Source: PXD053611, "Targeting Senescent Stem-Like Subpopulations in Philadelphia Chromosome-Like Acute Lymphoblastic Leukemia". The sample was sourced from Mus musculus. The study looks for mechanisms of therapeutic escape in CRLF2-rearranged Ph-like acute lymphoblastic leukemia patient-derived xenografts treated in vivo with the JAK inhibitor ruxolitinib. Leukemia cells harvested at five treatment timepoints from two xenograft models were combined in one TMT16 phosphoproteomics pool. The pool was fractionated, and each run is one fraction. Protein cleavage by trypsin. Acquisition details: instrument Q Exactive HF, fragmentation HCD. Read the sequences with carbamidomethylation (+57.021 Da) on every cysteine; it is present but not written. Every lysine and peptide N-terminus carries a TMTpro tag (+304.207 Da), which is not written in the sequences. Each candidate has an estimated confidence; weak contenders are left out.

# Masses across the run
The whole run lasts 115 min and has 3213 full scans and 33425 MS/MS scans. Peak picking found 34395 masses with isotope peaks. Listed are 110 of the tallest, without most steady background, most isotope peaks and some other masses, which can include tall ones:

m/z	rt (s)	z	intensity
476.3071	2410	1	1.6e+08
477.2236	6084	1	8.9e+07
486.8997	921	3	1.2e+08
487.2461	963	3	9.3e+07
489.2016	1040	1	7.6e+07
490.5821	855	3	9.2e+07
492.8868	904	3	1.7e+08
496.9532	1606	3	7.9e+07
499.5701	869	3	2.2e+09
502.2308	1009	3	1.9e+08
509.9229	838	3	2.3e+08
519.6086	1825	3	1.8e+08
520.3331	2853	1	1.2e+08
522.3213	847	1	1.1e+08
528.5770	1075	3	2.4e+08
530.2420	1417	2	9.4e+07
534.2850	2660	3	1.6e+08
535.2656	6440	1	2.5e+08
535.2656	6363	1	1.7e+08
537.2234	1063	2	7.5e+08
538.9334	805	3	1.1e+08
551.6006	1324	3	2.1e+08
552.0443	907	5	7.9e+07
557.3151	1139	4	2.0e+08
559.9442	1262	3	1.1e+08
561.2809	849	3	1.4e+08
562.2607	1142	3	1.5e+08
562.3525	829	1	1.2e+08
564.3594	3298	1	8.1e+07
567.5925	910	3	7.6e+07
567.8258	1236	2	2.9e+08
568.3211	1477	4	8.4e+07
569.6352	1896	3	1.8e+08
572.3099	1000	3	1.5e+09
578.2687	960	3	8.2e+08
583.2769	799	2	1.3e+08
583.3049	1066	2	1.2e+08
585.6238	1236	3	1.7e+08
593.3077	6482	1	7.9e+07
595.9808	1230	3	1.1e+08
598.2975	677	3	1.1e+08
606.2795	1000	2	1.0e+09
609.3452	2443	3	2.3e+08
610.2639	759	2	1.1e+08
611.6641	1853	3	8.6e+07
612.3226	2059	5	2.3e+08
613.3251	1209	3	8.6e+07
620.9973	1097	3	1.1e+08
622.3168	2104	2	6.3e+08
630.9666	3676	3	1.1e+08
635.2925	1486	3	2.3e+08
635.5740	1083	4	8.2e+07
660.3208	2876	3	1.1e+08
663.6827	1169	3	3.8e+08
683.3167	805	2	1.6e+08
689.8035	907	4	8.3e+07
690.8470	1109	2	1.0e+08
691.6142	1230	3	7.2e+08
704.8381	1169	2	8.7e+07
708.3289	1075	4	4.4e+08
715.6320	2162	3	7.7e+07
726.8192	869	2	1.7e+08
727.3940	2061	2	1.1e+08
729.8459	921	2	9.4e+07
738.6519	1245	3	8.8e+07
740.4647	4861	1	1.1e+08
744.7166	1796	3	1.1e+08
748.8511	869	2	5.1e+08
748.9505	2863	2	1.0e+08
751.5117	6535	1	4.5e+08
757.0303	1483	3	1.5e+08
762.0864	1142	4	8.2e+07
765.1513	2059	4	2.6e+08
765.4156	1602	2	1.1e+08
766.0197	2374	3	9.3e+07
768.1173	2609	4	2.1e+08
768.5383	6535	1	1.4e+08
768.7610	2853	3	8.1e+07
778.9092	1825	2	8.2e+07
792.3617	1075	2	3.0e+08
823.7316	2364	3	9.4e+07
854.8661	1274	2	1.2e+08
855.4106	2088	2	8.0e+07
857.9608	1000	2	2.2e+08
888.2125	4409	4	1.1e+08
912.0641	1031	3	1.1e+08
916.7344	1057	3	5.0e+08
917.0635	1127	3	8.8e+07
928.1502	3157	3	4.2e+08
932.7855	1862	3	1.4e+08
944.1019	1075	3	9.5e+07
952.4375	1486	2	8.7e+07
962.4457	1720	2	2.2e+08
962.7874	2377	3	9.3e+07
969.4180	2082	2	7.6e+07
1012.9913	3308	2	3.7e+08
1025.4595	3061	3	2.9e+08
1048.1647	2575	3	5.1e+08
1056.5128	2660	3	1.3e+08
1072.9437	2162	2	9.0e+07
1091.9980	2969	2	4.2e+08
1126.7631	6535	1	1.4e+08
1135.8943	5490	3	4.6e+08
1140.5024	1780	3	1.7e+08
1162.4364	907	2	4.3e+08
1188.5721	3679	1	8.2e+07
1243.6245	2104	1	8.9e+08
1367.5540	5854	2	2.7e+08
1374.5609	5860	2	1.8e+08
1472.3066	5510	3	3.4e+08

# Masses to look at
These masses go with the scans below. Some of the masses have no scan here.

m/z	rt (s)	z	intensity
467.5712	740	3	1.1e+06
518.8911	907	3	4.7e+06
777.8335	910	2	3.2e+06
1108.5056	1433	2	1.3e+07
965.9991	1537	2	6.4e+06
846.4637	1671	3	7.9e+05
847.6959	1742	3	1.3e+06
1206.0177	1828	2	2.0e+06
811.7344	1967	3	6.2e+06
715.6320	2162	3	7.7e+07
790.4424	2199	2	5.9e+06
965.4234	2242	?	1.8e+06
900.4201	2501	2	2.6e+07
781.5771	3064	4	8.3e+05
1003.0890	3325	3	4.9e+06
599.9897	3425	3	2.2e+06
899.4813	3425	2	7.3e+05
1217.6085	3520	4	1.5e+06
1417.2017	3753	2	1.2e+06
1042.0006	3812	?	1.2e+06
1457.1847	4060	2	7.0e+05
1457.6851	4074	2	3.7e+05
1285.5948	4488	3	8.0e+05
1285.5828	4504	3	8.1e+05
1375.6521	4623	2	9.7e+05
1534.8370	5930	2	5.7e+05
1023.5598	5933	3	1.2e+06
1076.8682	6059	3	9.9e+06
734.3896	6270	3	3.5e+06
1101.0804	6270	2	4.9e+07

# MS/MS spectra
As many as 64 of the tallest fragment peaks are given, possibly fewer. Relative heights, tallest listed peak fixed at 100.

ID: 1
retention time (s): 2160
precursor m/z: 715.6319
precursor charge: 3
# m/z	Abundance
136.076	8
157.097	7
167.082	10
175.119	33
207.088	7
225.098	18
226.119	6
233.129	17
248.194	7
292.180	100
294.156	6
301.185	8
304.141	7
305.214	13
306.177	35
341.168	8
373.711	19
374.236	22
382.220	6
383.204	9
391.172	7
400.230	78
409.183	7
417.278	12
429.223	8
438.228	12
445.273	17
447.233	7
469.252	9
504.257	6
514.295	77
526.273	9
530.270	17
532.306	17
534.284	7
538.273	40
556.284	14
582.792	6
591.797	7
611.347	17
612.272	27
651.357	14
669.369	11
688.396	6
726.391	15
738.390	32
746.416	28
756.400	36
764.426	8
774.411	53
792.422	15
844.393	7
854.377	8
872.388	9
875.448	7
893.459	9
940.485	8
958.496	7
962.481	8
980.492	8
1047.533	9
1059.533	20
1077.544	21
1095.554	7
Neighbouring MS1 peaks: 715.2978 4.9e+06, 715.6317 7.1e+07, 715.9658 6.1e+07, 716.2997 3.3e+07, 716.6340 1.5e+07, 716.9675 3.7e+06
Identified fragments: -
Rank 1: no peptide assigned

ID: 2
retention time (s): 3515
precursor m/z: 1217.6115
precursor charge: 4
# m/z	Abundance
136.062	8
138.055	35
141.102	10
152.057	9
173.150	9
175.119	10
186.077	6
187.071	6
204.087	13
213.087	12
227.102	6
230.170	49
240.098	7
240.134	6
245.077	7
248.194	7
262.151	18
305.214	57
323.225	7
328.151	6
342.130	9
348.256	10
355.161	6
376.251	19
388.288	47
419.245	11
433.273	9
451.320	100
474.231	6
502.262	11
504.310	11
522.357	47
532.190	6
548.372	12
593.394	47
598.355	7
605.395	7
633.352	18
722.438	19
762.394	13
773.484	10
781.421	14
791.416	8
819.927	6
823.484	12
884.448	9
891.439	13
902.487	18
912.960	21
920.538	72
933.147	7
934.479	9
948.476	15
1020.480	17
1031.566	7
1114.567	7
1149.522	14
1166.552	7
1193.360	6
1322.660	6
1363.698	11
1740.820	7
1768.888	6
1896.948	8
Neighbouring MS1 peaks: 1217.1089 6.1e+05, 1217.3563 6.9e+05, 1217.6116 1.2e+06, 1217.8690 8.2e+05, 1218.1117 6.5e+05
Identified fragments:
| m/z | ion |
|---|---|
| 451.320 | y1 |
| 522.357 | y2 |
| 593.394 | y3 |
| 722.438 | y4 |
| 823.484 | y5 |
| 920.538 | y6 |
| 1363.698 | y10 |
| 376.251 | b1 |
| 433.273 | b2 |
| 504.310 | b3 |
| 633.352 | b4 |
| 762.394 | b5 |
| 891.439 | b6 |
| 1020.480 | b7 |
| 1149.522 | b8 |
| 791.416 | b9++ |
| 819.927 | b10++ |
| 884.448 | b11++ |
| 912.960 | b12++ |
| 948.476 | b13++ |
| 933.147 | b19+++ |
| 1031.566 | y7-H2O |
| 348.256 | a1 |
| 187.071 | int(GE) |
| 213.087 | int(PD) |
| 227.102 | int(EP) |
| 328.151 | int(EPT) |
| 355.161 | int(QEP) |
| 902.487 | int(PGEEGK) |
| 305.214 | tag ion |
Rank 1: AGAEEEEEKGEGAPGEEGKPDVQS[+79.9663]VGEQEPTEAAK with an M+2 precursor
Certainty: 98%

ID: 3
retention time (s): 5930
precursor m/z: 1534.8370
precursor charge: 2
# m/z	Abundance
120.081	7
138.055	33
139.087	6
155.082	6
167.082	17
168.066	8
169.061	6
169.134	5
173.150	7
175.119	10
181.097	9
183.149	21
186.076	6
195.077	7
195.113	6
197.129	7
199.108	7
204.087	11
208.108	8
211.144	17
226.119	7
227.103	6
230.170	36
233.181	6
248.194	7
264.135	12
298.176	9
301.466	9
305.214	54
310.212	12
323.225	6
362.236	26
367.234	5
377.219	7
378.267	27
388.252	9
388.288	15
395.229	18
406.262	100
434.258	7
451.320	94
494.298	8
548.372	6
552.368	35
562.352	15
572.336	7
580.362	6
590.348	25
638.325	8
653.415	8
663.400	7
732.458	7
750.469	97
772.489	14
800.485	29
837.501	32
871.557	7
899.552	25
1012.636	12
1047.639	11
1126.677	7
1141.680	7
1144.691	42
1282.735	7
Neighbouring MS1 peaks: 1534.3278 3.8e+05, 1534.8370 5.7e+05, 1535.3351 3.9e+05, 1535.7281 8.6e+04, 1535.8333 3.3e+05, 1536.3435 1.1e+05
Identified fragments:
| m/z | ion |
|---|---|
| 451.320 | y1 |
| 552.368 | y2 |
| 653.415 | y3 |
| 750.469 | y4 |
| 837.501 | y5 |
| 1047.639 | y7 |
| 1144.691 | y8 |
| 406.262 | b1 |
| 590.348 | b3 |
| 800.485 | b5 |
| 732.458 | y4-H2O |
| 1126.677 | y8-H2O |
| 572.336 | b3-H2O |
| 378.267 | a1 |
| 562.352 | a3 |
| 772.489 | a5 |
| 181.097 | int(PT-H2O) |
| 183.149 | int(PL-CO) |
| 195.113 | int(PP) |
| 199.108 | int(PT) |
| 211.144 | int(PL) |
| 298.176 | int(SPL) |
| 395.229 | int(PSPL) |
| 305.214 | tag ion |
Rank 1: TPSPLALEDTVELSS[+79.9663]PPLSPTTK
Certainty: 75%
Runners-up: TPSPLALEDTVELS[+79.9663]SPPLSPTTK [10%]; TPSPLALEDT[+79.9663]VELSSPPLSPTTK [5%]

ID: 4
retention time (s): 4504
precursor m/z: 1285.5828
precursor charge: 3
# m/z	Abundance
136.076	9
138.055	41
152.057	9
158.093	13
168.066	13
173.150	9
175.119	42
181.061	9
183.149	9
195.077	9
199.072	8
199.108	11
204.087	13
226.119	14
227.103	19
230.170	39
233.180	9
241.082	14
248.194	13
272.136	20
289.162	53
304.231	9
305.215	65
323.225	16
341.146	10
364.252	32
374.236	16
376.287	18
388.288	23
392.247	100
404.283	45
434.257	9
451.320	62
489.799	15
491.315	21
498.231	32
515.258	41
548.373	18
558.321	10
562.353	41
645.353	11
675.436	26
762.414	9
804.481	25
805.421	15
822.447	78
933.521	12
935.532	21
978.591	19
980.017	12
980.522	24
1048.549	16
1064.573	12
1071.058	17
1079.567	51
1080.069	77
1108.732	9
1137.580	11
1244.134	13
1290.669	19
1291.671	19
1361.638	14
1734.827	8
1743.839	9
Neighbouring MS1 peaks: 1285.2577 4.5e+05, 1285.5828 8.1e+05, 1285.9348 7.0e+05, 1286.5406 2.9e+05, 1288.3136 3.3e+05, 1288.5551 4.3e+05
Identified fragments:
| m/z | ion |
|---|---|
| 175.119 | y1 |
| 289.162 | y2 |
| 515.258 | y4 |
| 822.447 | y7 |
| 935.532 | y8 |
| 1064.573 | y9 |
| 1290.669 | y11 |
| 980.017 | y17++ |
| 1079.567 | y19++ |
| 1244.134 | y22++ |
| 392.247 | b1 |
| 158.093 | y1-NH3 |
| 272.136 | y2-NH3 |
| 498.231 | y4-NH3 |
| 805.421 | y7-NH3 |
| 1071.058 | y19-NH3++ |
| 558.321 | b3-H2O |
| 645.353 | b4-H3PO4 |
| 364.252 | a1 |
| 199.108 | int(PE-CO) |
| 226.119 | int(QP) |
| 227.103 | int(PE) |
| 341.146 | int(PEN) |
| 305.215 | tag ion |
| 980.522 | y17++ isotope |
| 1080.069 | y19++ isotope |
| 1291.671 | y11 isotope |
Rank 1: SPSS[+79.9663]ES[+79.9663]EAEN[+0.9840]VDAQPQSTVRPEEIPPIPENR
Certainty: 60%
Runners-up: SPSS[+79.9663]ES[+79.9663]EAENVDAQ[+0.9840]PQSTVRPEEIPPIPENR [10%]; SPSS[+79.9663]ES[+79.9663]EAENVDAQPQ[+0.9840]STVRPEEIPPIPENR [10%]

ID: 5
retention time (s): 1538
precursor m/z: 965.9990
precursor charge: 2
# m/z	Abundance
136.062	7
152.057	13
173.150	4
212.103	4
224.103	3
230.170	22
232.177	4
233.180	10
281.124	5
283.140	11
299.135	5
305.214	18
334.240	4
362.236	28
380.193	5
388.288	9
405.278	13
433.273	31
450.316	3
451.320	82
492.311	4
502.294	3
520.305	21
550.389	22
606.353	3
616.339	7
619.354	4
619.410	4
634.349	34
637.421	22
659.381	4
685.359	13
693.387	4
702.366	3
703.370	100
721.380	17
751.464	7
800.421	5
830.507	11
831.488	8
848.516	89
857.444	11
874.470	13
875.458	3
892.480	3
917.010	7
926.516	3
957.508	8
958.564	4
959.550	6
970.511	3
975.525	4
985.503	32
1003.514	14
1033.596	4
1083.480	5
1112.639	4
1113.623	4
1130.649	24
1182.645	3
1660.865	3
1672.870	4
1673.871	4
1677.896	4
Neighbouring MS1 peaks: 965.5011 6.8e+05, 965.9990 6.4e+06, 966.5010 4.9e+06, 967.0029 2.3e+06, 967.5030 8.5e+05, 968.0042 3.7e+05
Identified fragments:
| m/z | ion |
|---|---|
| 451.320 | y1 |
| 550.389 | y2 |
| 637.421 | y3 |
| 751.464 | y4 |
| 848.516 | y5 |
| 1033.596 | y7 |
| 1130.649 | y8 |
| 362.236 | b1 |
| 433.273 | b2 |
| 520.305 | b3 |
| 634.349 | b4 |
| 1083.480 | b8 |
| 619.410 | y3-H2O |
| 830.507 | y5-H2O |
| 831.488 | y5-NH3 |
| 958.564 | y6-H2O |
| 959.550 | y6-NH3 |
| 1112.639 | y8-H2O |
| 1113.623 | y8-NH3 |
| 502.294 | b3-H2O |
| 616.339 | b4-H2O |
| 703.370 | b5-H3PO4 |
| 800.421 | b6-H3PO4 |
| 857.444 | b7-H3PO4 |
| 985.503 | b8-H3PO4 |
| 334.240 | a1 |
| 405.278 | a2 |
| 492.311 | a3 |
| 606.353 | a4 |
| 917.010 | prec-H3PO4++ |
| 212.103 | int(PN) |
| 281.124 | int(PNS-H2O) |
| 283.140 | int(PGQ) |
| 299.135 | int(PNS) |
| 380.193 | int(PGQP) |
| 305.214 | tag ion |
Rank 1: GASNS[+79.9663]PGQPNSVK
Certainty: 99%

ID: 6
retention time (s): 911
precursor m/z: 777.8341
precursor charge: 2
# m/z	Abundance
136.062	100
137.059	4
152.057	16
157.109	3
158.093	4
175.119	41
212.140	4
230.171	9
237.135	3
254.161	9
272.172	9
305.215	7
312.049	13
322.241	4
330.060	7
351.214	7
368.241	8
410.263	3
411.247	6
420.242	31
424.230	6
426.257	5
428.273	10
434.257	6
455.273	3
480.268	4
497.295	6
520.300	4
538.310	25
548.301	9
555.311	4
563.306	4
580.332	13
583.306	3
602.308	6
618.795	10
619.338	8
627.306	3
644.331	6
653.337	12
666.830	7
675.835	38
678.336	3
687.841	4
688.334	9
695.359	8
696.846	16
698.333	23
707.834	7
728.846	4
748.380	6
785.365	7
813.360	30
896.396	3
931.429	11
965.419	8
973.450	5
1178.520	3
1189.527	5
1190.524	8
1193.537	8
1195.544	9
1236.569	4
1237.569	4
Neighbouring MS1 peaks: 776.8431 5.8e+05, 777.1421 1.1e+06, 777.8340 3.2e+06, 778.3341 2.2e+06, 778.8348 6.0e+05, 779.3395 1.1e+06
Identified fragments:
| m/z | ion |
|---|---|
| 175.119 | y1 |
| 428.273 | y3 |
| 420.242 | b1 |
| 583.306 | b2 |
| 698.333 | b3 |
| 813.360 | b4 |
| 157.109 | y1-H2O |
| 158.093 | y1-NH3 |
| 410.263 | y3-H2O |
| 411.247 | y3-NH3 |
| 497.295 | y4-H3PO4 |
| 644.331 | y5-H3PO4 |
| 896.396 | b5-CH4SO |
| 555.311 | a2 |
| 785.365 | a4 |
| 728.846 | prec-H3PO4++ |
| 305.215 | tag ion |
Rank 1: DYDDM[+15.9949]S[+79.9663]PRR
Certainty: 99%

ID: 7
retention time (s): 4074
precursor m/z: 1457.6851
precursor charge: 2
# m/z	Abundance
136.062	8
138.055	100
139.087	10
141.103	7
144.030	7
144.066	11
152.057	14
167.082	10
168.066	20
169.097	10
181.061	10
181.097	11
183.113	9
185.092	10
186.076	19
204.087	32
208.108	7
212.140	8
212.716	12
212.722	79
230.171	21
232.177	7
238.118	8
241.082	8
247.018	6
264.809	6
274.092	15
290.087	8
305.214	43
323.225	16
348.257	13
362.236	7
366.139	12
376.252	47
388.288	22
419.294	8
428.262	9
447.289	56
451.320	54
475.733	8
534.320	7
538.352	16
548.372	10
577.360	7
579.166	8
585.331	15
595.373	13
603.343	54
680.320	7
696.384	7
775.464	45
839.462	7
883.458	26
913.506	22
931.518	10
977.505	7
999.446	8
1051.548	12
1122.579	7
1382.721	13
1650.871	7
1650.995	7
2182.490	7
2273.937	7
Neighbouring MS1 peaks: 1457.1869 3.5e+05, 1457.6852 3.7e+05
Identified fragments:
| m/z | ion |
|---|---|
| 451.320 | y1 |
| 538.352 | y2 |
| 595.373 | y3 |
| 839.462 | y5 |
| 376.252 | b1 |
| 447.289 | b2 |
| 534.320 | b3 |
| 999.446 | b7 |
| 577.360 | y3-H2O |
| 775.464 | y5-CH4SO |
| 603.343 | b4-H3PO4 |
| 348.257 | a1 |
| 419.294 | a2 |
| 305.214 | tag ion |
Rank 1: AASS[+79.9663]PSNPAALPVASDSS[+79.9663]PM[+15.9949]GSK with an M+1 precursor
Certainty: 45%
Runners-up: AASS[+79.9663]PSNPAALPVAS[+79.9663]DSSPM[+15.9949]GSK with an M+1 precursor [15%]; AASS[+79.9663]PSNPAALPVASDS[+79.9663]SPM[+15.9949]GSK with an M+1 precursor [15%]; AASSPS[+79.9663]NPAALPVASDSS[+79.9663]PM[+15.9949]GSK with an M+1 precursor [10%]

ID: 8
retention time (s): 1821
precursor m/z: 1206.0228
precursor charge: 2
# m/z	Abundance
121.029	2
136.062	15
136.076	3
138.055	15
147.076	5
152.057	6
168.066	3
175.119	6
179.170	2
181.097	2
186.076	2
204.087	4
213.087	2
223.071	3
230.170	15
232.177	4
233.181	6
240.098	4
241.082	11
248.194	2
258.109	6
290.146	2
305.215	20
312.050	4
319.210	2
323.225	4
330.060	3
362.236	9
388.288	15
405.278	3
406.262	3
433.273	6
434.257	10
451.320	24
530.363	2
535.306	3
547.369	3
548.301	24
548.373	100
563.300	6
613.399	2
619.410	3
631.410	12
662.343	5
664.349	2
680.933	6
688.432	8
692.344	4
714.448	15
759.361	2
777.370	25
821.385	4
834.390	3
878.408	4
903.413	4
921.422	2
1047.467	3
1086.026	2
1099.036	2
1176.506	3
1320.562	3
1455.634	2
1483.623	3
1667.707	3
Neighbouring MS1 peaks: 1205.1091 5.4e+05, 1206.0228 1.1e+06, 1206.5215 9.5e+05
Identified fragments:
| m/z | ion |
|---|---|
| 451.320 | y1 |
| 548.373 | y2 |
| 362.236 | b1 |
| 433.273 | b2 |
| 548.301 | b3 |
| 662.343 | b4 |
| 777.370 | b5 |
| 834.390 | b6 |
| 921.422 | b7 |
| 530.363 | y2-H2O |
| 631.410 | y3-H3PO4 |
| 759.361 | b5-H2O |
| 903.413 | b7-H2O |
| 1047.467 | b9-H3PO4 |
| 1176.506 | b10-H3PO4 |
| 1320.562 | b12-H3PO4 |
| 1483.623 | b13-H3PO4 |
| 405.278 | a2 |
| 136.076 | Y immonium |
| 305.215 | tag ion |
Rank 1: GADNDGSGS[+79.9663]ESGYTT[+79.9663]PK
Certainty: 65%
Runners-up: GADNDGSGSES[+79.9663]GYTT[+79.9663]PK [20%]; GADNDGS[+79.9663]GSESGYTT[+79.9663]PK [10%]

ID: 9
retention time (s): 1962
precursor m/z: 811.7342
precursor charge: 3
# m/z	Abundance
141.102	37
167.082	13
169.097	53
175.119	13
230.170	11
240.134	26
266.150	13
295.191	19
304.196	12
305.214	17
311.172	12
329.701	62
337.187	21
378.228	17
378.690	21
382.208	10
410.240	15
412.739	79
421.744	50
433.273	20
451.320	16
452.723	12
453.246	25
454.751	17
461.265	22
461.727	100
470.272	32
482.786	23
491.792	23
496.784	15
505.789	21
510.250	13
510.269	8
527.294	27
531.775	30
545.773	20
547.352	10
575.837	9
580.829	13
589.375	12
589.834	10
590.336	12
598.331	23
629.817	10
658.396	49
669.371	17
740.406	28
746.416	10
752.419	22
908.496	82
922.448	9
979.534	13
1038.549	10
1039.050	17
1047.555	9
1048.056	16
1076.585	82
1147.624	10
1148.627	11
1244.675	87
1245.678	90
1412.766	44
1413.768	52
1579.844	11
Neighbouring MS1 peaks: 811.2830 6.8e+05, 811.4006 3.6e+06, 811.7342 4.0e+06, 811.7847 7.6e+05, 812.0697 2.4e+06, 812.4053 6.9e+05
Identified fragments: -
Rank 1: not identified

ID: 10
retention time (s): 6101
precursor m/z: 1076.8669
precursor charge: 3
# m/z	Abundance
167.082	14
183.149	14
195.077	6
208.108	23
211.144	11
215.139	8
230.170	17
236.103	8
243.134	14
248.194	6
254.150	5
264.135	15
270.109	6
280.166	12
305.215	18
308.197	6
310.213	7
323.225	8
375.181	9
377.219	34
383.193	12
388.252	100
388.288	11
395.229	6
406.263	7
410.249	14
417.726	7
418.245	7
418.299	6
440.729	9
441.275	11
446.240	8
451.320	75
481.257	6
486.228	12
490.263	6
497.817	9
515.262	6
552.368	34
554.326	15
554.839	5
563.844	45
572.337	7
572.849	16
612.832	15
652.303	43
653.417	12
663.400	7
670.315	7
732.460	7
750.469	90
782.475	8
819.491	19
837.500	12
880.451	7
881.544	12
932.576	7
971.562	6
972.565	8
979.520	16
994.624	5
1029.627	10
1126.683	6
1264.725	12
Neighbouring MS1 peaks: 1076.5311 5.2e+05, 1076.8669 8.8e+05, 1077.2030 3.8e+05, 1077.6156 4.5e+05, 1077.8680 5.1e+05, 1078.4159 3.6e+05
Identified fragments:
| m/z | ion |
|---|---|
| 451.320 | y1 |
| 552.368 | y2 |
| 653.417 | y3 |
| 750.469 | y4 |
| 612.832 | y8++ |
| 486.228 | b1 |
| 670.315 | b3 |
| 880.451 | b5 |
| 732.460 | y4-H2O |
| 819.491 | y5-H3PO4 |
| 410.249 | y5-H3PO4++ |
| 932.576 | y6-H3PO4 |
| 1029.627 | y7-H3PO4 |
| 1126.683 | y8-H3PO4 |
| 563.844 | y8-H3PO4++ |
| 572.337 | b3-H3PO4 |
| 652.303 | b3-H2O |
| 782.475 | b5-H3PO4 |
| 183.149 | int(PL-CO) |
| 211.144 | int(PL) |
| 215.139 | int(LE-CO) |
| 243.134 | int(LE) |
| 308.197 | int(PPL) |
| 395.229 | int(PSPL) |
| 305.215 | tag ion |
Rank 1: T[+79.9663]PSPLALEDTVELSS[+79.9663]PPLS[+79.9663]PTTK
Certainty: 45%
Runners-up: T[+79.9663]PSPLALEDT[+79.9663]VELSSPPLS[+79.9663]PTTK [20%]; T[+79.9663]PSPLALEDTVELS[+79.9663]SPPLS[+79.9663]PTTK [15%]; TPS[+79.9663]PLALEDTVELSS[+79.9663]PPLS[+79.9663]PTTK [10%]

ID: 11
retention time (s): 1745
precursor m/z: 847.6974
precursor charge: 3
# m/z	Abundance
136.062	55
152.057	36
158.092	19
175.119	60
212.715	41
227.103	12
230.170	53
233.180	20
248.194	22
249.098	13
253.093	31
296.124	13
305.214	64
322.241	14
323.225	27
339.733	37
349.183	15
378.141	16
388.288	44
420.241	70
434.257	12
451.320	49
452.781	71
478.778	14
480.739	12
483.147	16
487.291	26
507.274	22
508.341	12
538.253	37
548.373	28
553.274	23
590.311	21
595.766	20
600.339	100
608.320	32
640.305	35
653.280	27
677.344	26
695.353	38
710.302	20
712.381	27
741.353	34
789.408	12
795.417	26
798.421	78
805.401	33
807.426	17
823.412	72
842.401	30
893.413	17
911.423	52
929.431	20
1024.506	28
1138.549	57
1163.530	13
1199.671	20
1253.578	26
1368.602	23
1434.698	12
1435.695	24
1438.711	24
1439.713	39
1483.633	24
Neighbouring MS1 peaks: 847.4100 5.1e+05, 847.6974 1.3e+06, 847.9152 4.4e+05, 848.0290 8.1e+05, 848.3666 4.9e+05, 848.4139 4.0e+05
Identified fragments:
| m/z | ion |
|---|---|
| 175.119 | y1 |
| 349.183 | y3 |
| 553.274 | y5 |
| 640.305 | y6 |
| 741.353 | y7 |
| 842.401 | y8 |
| 420.241 | b1 |
| 507.274 | b2 |
| 608.320 | b3 |
| 695.353 | b4 |
| 823.412 | b5 |
| 480.739 | b6++ |
| 538.253 | b7++ |
| 595.766 | b8++ |
| 653.280 | b9++ |
| 710.302 | b10++ |
| 158.092 | y1-NH3 |
| 911.423 | y9-H3PO4 |
| 1024.506 | y10-H3PO4 |
| 1138.549 | y11-H3PO4 |
| 1253.578 | y12-H3PO4 |
| 1368.602 | y13-H3PO4 |
| 1483.633 | y14-H3PO4 |
| 590.311 | b3-H2O |
| 677.344 | b4-H2O |
| 805.401 | b5-H2O |
| 795.417 | a5 |
| 253.093 | int(HD) |
| 483.147 | int(HDDD) |
| 305.214 | tag ion |
Rank 1: DSTSQHDDDNIS[+79.9663]TTSGFSSR
Certainty: 90%
Runners-up: DSTSQHDDDNIST[+79.9663]TSGFSSR [10%]

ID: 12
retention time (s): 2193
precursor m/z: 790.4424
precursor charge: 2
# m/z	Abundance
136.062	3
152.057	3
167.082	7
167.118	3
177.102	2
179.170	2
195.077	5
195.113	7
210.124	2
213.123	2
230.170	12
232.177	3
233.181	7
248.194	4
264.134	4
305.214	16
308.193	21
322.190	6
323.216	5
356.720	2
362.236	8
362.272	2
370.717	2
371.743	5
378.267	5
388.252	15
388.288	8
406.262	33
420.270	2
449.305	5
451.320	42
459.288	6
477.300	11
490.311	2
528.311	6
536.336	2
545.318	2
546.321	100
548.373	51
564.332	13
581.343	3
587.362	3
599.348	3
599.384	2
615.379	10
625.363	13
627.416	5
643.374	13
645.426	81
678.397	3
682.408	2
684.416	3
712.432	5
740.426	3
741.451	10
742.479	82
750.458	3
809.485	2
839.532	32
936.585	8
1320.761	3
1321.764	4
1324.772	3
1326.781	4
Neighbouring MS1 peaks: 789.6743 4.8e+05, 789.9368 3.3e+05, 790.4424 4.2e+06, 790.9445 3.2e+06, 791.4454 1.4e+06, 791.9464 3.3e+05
Identified fragments:
| m/z | ion |
|---|---|
| 451.320 | y1 |
| 548.373 | y2 |
| 645.426 | y3 |
| 742.479 | y4 |
| 371.743 | y4++ |
| 839.532 | y5 |
| 420.270 | y5++ |
| 936.585 | y6 |
| 406.262 | b1 |
| 477.300 | b2 |
| 627.416 | y3-H2O |
| 459.288 | b2-H2O |
| 546.321 | b3-H3PO4 |
| 643.374 | b4-H3PO4 |
| 740.426 | b5-H3PO4 |
| 378.267 | a1 |
| 449.305 | a2 |
| 741.451 | prec-H3PO4++ |
| 167.118 | int(PP-CO) |
| 195.113 | int(PP) |
| 305.214 | tag ion |
Rank 1: TAS[+79.9663]PPPPPK
Certainty: 99%

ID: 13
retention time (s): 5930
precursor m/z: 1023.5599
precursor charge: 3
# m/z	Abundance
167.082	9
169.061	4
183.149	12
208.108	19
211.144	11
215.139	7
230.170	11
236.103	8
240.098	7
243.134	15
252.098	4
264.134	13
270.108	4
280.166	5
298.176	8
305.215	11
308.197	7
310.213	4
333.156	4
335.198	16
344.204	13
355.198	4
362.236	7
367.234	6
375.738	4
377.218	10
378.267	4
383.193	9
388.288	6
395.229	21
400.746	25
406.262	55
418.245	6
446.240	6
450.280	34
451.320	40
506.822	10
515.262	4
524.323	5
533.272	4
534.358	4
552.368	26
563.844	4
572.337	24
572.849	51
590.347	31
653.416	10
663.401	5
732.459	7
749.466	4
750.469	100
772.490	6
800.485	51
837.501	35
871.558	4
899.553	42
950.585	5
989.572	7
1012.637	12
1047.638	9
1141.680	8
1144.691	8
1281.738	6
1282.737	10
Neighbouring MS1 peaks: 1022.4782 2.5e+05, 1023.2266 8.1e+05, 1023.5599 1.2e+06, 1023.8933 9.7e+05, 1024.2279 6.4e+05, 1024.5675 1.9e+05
Identified fragments:
| m/z | ion |
|---|---|
| 451.320 | y1 |
| 552.368 | y2 |
| 653.416 | y3 |
| 750.469 | y4 |
| 375.738 | y4++ |
| 837.501 | y5 |
| 950.585 | y6 |
| 1047.638 | y7 |
| 524.323 | y7++ |
| 1144.691 | y8 |
| 572.849 | y8++ |
| 406.262 | b1 |
| 590.347 | b3 |
| 800.485 | b5 |
| 534.358 | y2-H2O |
| 732.459 | y4-H2O |
| 563.844 | y8-H2O++ |
| 572.337 | b3-H2O |
| 378.267 | a1 |
| 772.490 | a5 |
| 183.149 | int(PL-CO) |
| 211.144 | int(PL) |
| 215.139 | int(LE-CO) |
| 243.134 | int(LE) |
| 280.166 | int(SPL-H2O) |
| 298.176 | int(SPL) |
| 308.197 | int(PPL) |
| 395.229 | int(PSPL) |
| 305.215 | tag ion |
Rank 1: TPSPLALEDT[+79.9663]VELSSPPLSPTTK
Certainty: 40%
Runners-up: TPSPLALEDTVELSS[+79.9663]PPLSPTTK [30%]; TPSPLALEDTVELS[+79.9663]SPPLSPTTK [15%]

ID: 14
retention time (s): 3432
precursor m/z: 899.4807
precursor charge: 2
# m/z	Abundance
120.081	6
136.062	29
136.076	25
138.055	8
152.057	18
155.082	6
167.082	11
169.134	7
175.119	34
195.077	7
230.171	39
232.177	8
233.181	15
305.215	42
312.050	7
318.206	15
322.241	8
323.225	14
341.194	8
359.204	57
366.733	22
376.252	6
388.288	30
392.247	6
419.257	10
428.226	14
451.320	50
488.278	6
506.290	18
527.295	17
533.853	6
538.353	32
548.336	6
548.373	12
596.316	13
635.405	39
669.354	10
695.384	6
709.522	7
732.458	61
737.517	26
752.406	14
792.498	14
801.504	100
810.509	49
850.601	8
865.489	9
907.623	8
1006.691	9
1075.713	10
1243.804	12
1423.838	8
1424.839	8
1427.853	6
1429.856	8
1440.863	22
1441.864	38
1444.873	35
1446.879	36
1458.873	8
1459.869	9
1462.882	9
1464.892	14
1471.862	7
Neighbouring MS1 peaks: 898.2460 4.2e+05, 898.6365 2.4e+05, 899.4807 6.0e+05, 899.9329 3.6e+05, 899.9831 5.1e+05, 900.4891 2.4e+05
Identified fragments:
| m/z | ion |
|---|---|
| 175.119 | y1 |
| 359.204 | y3 |
| 737.517 | b1 |
| 850.601 | b2 |
| 907.623 | b3 |
| 1006.691 | b4 |
| 341.194 | y3-H2O |
| 428.226 | y4-H3PO4 |
| 527.295 | y5-H3PO4 |
| 1075.713 | b5-H3PO4 |
| 709.522 | a1 |
| 305.215 | tag ion |
Rank 1: KLGVS[+79.9663]VS[+79.9663]PSR
Certainty: 98%

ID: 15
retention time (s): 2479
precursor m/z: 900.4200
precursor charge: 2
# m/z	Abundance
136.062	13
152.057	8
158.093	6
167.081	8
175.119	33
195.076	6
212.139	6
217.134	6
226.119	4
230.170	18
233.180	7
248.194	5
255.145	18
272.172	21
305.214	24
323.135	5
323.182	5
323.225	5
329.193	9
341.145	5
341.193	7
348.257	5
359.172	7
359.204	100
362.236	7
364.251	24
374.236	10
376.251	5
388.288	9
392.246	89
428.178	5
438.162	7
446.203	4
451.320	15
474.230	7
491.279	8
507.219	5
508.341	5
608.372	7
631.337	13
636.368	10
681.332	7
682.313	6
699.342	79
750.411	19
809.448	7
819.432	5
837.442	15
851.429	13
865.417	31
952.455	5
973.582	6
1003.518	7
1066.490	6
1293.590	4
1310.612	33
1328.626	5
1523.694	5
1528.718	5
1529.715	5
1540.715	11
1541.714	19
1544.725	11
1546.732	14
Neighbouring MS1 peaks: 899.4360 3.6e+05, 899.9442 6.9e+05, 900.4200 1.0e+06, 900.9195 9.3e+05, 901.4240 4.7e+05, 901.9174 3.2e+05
Identified fragments:
| m/z | ion |
|---|---|
| 175.119 | y1 |
| 272.172 | y2 |
| 359.204 | y3 |
| 474.230 | y4 |
| 699.342 | y6 |
| 392.246 | b1 |
| 636.368 | b3 |
| 750.411 | b4 |
| 837.442 | b5 |
| 158.093 | y1-NH3 |
| 255.145 | y2-NH3 |
| 341.193 | y3-H2O |
| 681.332 | y6-H2O |
| 682.313 | y6-NH3 |
| 865.417 | y8-H3PO4 |
| 952.455 | y9-H3PO4 |
| 1066.490 | y10-H3PO4 |
| 1310.612 | y12-H3PO4 |
| 819.432 | b5-H2O |
| 1003.518 | b7-H3PO4 |
| 364.251 | a1 |
| 608.372 | a3 |
| 809.448 | a5 |
| 851.429 | prec-H3PO4++ |
| 226.119 | int(PQ) |
| 341.145 | int(PQD) |
| 359.172 | int(PFN) |
| 428.178 | int(PQDS) |
| 446.203 | int(PFNS) |
| 305.214 | tag ion |
Rank 1: SPFNSPS[+79.9663]PQDSPR
Certainty: 99%

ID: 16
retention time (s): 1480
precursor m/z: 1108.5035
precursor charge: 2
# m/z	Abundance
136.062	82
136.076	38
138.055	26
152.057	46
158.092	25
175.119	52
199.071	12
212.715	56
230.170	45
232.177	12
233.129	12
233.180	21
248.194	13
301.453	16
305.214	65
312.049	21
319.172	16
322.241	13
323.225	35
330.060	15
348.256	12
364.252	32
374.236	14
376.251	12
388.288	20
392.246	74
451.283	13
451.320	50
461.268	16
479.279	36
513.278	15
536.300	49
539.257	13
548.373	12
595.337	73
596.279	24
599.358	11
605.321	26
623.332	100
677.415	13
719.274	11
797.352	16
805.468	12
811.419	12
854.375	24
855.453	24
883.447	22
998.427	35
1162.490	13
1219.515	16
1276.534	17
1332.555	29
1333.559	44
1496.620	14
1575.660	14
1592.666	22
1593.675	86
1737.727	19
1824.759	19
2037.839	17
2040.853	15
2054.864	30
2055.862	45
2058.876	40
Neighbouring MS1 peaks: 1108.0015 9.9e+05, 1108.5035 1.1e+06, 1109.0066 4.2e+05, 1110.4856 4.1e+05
Identified fragments: -
Rank 1: no confident match

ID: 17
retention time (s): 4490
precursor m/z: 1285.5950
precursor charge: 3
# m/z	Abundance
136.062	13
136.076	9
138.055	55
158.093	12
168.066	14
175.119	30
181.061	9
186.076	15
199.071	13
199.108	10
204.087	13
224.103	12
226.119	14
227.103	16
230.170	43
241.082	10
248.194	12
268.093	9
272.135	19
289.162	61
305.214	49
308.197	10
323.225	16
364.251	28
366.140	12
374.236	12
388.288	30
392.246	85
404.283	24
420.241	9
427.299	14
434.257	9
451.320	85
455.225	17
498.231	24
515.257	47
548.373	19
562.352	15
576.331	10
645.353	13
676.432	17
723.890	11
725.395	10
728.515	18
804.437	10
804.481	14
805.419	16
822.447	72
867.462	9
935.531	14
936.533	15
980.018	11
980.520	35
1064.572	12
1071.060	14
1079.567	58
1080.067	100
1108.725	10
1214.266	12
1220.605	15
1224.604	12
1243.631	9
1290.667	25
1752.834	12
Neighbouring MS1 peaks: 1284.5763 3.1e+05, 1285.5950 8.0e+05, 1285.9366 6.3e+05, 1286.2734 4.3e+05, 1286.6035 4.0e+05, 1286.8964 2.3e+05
Identified fragments:
| m/z | ion |
|---|---|
| 175.119 | y1 |
| 289.162 | y2 |
| 515.257 | y4 |
| 725.395 | y6 |
| 822.447 | y7 |
| 935.531 | y8 |
| 1064.572 | y9 |
| 1290.667 | y11 |
| 723.890 | y12++ |
| 867.462 | y15++ |
| 980.018 | y17++ |
| 1079.567 | y19++ |
| 1243.631 | y22++ |
| 392.246 | b1 |
| 576.331 | b3 |
| 158.093 | y1-NH3 |
| 272.135 | y2-NH3 |
| 498.231 | y4-NH3 |
| 804.437 | y7-H2O |
| 805.419 | y7-NH3 |
| 1071.060 | y19-NH3++ |
| 645.353 | b4-H3PO4 |
| 364.251 | a1 |
| 199.108 | int(PE-CO) |
| 226.119 | int(QP) |
| 227.103 | int(PE) |
| 308.197 | int(IPP) |
| 305.214 | tag ion |
| 936.533 | y8 isotope |
| 980.520 | y17++ isotope |
| 1080.067 | y19++ isotope |
Rank 1: SPSS[+79.9663]ES[+79.9663]EAENVDAQPQSTVRPEEIPPIPENR with an M+1 precursor
Certainty: 95%

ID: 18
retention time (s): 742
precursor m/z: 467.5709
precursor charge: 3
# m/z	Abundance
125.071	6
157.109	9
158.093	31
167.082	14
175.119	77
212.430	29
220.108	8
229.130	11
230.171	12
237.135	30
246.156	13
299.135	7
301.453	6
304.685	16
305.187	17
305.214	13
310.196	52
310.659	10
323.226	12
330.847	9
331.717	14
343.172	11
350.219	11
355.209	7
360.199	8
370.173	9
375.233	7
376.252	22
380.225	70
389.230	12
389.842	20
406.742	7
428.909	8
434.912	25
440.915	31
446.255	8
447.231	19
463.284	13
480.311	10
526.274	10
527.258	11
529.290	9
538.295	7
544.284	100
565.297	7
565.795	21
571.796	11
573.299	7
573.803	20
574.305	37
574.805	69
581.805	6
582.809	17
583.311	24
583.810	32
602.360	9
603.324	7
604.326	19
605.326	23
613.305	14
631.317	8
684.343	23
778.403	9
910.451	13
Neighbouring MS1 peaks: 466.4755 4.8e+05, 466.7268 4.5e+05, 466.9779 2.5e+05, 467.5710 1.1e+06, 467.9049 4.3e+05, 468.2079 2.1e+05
Identified fragments:
| m/z | ion |
|---|---|
| 175.119 | y1 |
| 246.156 | y2 |
| 360.199 | y3 |
| 447.231 | y4 |
| 544.284 | y5 |
| 376.252 | b1 |
| 463.284 | b2 |
| 310.196 | b3++ |
| 157.109 | y1-H2O |
| 158.093 | y1-NH3 |
| 229.130 | y2-NH3 |
| 343.172 | y3-NH3 |
| 526.274 | y5-H2O |
| 527.258 | y5-NH3 |
| 613.305 | y6-H3PO4 |
| 684.343 | y7-H3PO4 |
| 602.360 | b3-NH3 |
| 380.225 | b5-H3PO4++ |
| 529.290 | b8-H3PO4++ |
| 434.912 | prec-H3PO4+++ |
| 299.135 | int(PSN) |
| 370.173 | int(PSNA) |
| 305.214 | tag ion |
Rank 1: ASRAS[+79.9663]PSNAR
Certainty: 99%

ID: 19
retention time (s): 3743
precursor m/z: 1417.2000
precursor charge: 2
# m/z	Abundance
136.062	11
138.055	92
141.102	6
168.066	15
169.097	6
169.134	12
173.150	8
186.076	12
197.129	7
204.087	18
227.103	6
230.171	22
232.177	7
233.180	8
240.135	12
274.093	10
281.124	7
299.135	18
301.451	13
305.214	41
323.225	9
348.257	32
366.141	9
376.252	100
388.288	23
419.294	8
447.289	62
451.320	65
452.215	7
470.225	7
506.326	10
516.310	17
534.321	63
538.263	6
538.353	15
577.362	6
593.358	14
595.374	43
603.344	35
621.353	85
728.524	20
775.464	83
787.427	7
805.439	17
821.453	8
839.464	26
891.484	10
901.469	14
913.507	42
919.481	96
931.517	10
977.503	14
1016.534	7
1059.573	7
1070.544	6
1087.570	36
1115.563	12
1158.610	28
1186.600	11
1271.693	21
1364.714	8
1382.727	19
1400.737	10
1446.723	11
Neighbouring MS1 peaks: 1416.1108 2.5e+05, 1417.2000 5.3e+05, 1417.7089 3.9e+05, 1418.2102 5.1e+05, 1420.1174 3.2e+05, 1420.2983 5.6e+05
Identified fragments:
| m/z | ion |
|---|---|
| 451.320 | y1 |
| 538.353 | y2 |
| 595.374 | y3 |
| 839.464 | y5 |
| 376.252 | b1 |
| 447.289 | b2 |
| 534.321 | b3 |
| 621.353 | b4 |
| 805.439 | b6 |
| 919.481 | b7 |
| 1016.534 | b8 |
| 1087.570 | b9 |
| 1158.610 | b10 |
| 1271.693 | b11 |
| 577.362 | y3-H2O |
| 775.464 | y5-CH4SO |
| 821.453 | y5-H2O |
| 516.310 | b3-H2O |
| 603.344 | b4-H2O |
| 787.427 | b6-H2O |
| 901.469 | b7-H2O |
| 1070.544 | b9-NH3 |
| 348.257 | a1 |
| 419.294 | a2 |
| 506.326 | a3 |
| 593.358 | a4 |
| 891.484 | a7 |
| 1059.573 | a9 |
| 141.102 | int(PA-CO) |
| 169.097 | int(PA) |
| 169.134 | int(PV-CO) |
| 197.129 | int(PV) |
| 240.135 | int(PAA) |
| 281.124 | int(PSN-H2O) |
| 299.135 | int(PSN) |
| 470.225 | int(PVASD) |
| 538.263 | int(PSNPAA) |
| 305.214 | tag ion |
Rank 1: AASSPSNPAALPVASDSS[+79.9663]PM[+15.9949]GSK
Certainty: 70%
Runners-up: AASSPSNPAALPVASDS[+79.9663]SPM[+15.9949]GSK [15%]; AASSPSNPAALPVAS[+79.9663]DSSPM[+15.9949]GSK [10%]

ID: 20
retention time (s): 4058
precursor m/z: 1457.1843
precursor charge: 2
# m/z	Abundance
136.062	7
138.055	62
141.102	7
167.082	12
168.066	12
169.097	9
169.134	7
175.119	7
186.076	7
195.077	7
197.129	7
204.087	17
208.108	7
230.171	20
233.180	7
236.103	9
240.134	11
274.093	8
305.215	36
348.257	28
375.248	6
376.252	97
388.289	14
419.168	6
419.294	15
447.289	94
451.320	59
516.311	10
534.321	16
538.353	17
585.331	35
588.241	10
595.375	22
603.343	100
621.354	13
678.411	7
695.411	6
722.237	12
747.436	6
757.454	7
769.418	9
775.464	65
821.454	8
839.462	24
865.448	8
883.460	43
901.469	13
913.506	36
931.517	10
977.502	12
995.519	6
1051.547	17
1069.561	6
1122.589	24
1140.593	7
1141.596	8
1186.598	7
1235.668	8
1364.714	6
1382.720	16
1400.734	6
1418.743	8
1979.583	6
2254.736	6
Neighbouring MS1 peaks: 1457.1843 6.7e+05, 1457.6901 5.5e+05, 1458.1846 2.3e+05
Identified fragments:
| m/z | ion |
|---|---|
| 451.320 | y1 |
| 538.353 | y2 |
| 595.375 | y3 |
| 839.462 | y5 |
| 376.252 | b1 |
| 447.289 | b2 |
| 534.321 | b3 |
| 621.354 | b4 |
| 678.411 | y4-CH4SO |
| 775.464 | y5-CH4SO |
| 821.454 | y5-H2O |
| 995.519 | y7-H3PO4 |
| 516.311 | b3-H2O |
| 603.343 | b4-H2O |
| 901.469 | b7-H3PO4 |
| 1069.561 | b9-H3PO4 |
| 1140.593 | b10-H3PO4 |
| 348.257 | a1 |
| 419.294 | a2 |
| 141.102 | int(PA-CO) |
| 169.097 | int(PA) |
| 169.134 | int(PV-CO) |
| 197.129 | int(PV) |
| 240.134 | int(PAA) |
| 305.215 | tag ion |
| 1141.596 | b10-H3PO4 isotope |
Rank 1: AASSPS[+79.9663]NPAALPVASDSS[+79.9663]PM[+15.9949]GSK
Certainty: 75%
Runners-up: AASSPS[+79.9663]NPAALPVASDS[+79.9663]SPM[+15.9949]GSK [15%]

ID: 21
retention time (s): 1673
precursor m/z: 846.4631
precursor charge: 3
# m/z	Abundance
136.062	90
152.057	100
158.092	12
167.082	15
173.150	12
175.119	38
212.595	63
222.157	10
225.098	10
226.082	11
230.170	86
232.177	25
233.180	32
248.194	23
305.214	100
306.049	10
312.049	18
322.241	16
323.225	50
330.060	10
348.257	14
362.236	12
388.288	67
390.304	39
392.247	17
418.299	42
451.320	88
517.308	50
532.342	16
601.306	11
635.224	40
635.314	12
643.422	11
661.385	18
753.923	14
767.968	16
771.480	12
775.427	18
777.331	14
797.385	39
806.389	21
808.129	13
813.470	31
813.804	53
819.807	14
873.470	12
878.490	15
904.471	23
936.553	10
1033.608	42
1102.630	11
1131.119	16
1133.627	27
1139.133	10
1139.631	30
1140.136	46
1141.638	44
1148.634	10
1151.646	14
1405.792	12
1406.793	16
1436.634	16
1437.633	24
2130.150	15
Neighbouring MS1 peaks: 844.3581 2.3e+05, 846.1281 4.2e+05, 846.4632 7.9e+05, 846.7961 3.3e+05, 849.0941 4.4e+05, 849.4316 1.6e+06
Identified fragments:
| m/z | ion |
|---|---|
| 451.320 | y1 |
| 936.553 | y5 |
| 1033.608 | y6 |
| 517.308 | y6++ |
| 418.299 | b1 |
| 532.342 | b2 |
| 661.385 | b3 |
| 775.427 | b4 |
| 904.471 | b5 |
| 1102.630 | y7-H3PO4 |
| 767.968 | y8-H3PO4++ |
| 1405.792 | b7-H3PO4 |
| 390.304 | a1 |
| 813.470 | prec-H3PO4+++ |
| 305.214 | tag ion |
| 813.804 | prec-H3PO4+++ isotope |
| 1406.793 | b7-H3PO4 isotope |
Rank 1: INENEKS[+79.9663]PSQNRK with an M+1 precursor
Certainty: 99%

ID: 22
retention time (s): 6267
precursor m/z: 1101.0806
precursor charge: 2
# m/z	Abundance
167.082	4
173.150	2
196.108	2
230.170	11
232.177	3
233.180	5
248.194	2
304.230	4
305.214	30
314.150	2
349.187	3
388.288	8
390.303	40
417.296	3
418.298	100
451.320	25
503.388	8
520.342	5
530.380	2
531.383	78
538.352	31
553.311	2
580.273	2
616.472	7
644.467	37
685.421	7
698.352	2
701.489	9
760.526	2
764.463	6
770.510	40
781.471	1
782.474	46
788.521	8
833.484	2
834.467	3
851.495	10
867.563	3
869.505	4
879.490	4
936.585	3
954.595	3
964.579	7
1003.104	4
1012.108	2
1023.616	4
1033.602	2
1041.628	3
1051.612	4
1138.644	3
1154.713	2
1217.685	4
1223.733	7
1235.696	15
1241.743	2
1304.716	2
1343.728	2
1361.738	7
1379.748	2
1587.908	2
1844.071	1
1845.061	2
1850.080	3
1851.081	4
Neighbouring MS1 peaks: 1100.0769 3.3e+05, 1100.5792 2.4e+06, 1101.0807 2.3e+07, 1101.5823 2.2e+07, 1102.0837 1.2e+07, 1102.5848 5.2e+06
Identified fragments:
| m/z | ion |
|---|---|
| 451.320 | y1 |
| 538.352 | y2 |
| 685.421 | y3 |
| 782.474 | y4 |
| 418.298 | b1 |
| 531.383 | b2 |
| 644.467 | b3 |
| 701.489 | b4 |
| 520.342 | y2-H2O |
| 764.463 | y4-H2O |
| 851.495 | y5-H3PO4 |
| 964.579 | y6-H3PO4 |
| 1051.612 | y7-H3PO4 |
| 1138.644 | y8-H3PO4 |
| 1235.696 | y9-H3PO4 |
| 770.510 | b5-H3PO4 |
| 867.563 | b6-H3PO4 |
| 954.595 | b7-H3PO4 |
| 1041.628 | b8-H3PO4 |
| 1154.713 | b9-H3PO4 |
| 390.303 | a1 |
| 503.388 | a2 |
| 616.472 | a3 |
| 305.214 | tag ion |
Rank 1: LLLGS[+79.9663]PSSLS[+79.9663]PFSK
Certainty: 99%

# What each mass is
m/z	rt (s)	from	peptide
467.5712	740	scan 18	ASRAS[+79.9663]PSNAR
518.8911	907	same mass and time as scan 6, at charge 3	DYDDM[+15.9949]S[+79.9663]PRR
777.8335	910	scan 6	DYDDM[+15.9949]S[+79.9663]PRR
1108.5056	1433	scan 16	no label
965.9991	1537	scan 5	GASNS[+79.9663]PGQPNSVK
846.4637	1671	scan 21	INENEKS[+79.9663]PSQNRK with an M+1 precursor
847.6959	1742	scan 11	DSTSQHDDDNIS[+79.9663]TTSGFSSR (site uncertain)
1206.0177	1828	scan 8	GADNDGSGS[+79.9663]ESGYTT[+79.9663]PK (site uncertain)
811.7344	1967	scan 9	no label
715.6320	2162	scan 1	no label
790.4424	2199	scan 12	TAS[+79.9663]PPPPPK
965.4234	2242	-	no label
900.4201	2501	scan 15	SPFNSPS[+79.9663]PQDSPR
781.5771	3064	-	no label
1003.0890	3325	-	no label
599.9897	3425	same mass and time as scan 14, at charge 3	KLGVS[+79.9663]VS[+79.9663]PSR
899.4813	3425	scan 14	KLGVS[+79.9663]VS[+79.9663]PSR
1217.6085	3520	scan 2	AGAEEEEEKGEGAPGEEGKPDVQS[+79.9663]VGEQEPTEAAK with an M+2 precursor
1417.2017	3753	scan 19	AASSPSNPAALPVASDSS[+79.9663]PM[+15.9949]GSK (site uncertain)
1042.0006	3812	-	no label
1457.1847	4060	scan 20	AASSPS[+79.9663]NPAALPVASDSS[+79.9663]PM[+15.9949]GSK (site uncertain)
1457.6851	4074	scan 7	AASS[+79.9663]PSNPAALPVASDSS[+79.9663]PM[+15.9949]GSK with an M+1 precursor (only a guess)
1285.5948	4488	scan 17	SPSS[+79.9663]ES[+79.9663]EAENVDAQPQSTVRPEEIPPIPENR with an M+1 precursor
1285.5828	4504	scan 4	SPSS[+79.9663]ES[+79.9663]EAEN[+0.9840]VDAQPQSTVRPEEIPPIPENR (uncertain)
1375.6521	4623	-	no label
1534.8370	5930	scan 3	TPSPLALEDTVELSS[+79.9663]PPLSPTTK (site uncertain)
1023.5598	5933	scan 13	TPSPLALEDT[+79.9663]VELSSPPLSPTTK (site uncertain)
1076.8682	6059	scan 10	T[+79.9663]PSPLALEDTVELSS[+79.9663]PPLS[+79.9663]PTTK (site uncertain)
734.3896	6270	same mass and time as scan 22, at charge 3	LLLGS[+79.9663]PSSLS[+79.9663]PFSK
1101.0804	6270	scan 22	LLLGS[+79.9663]PSSLS[+79.9663]PFSK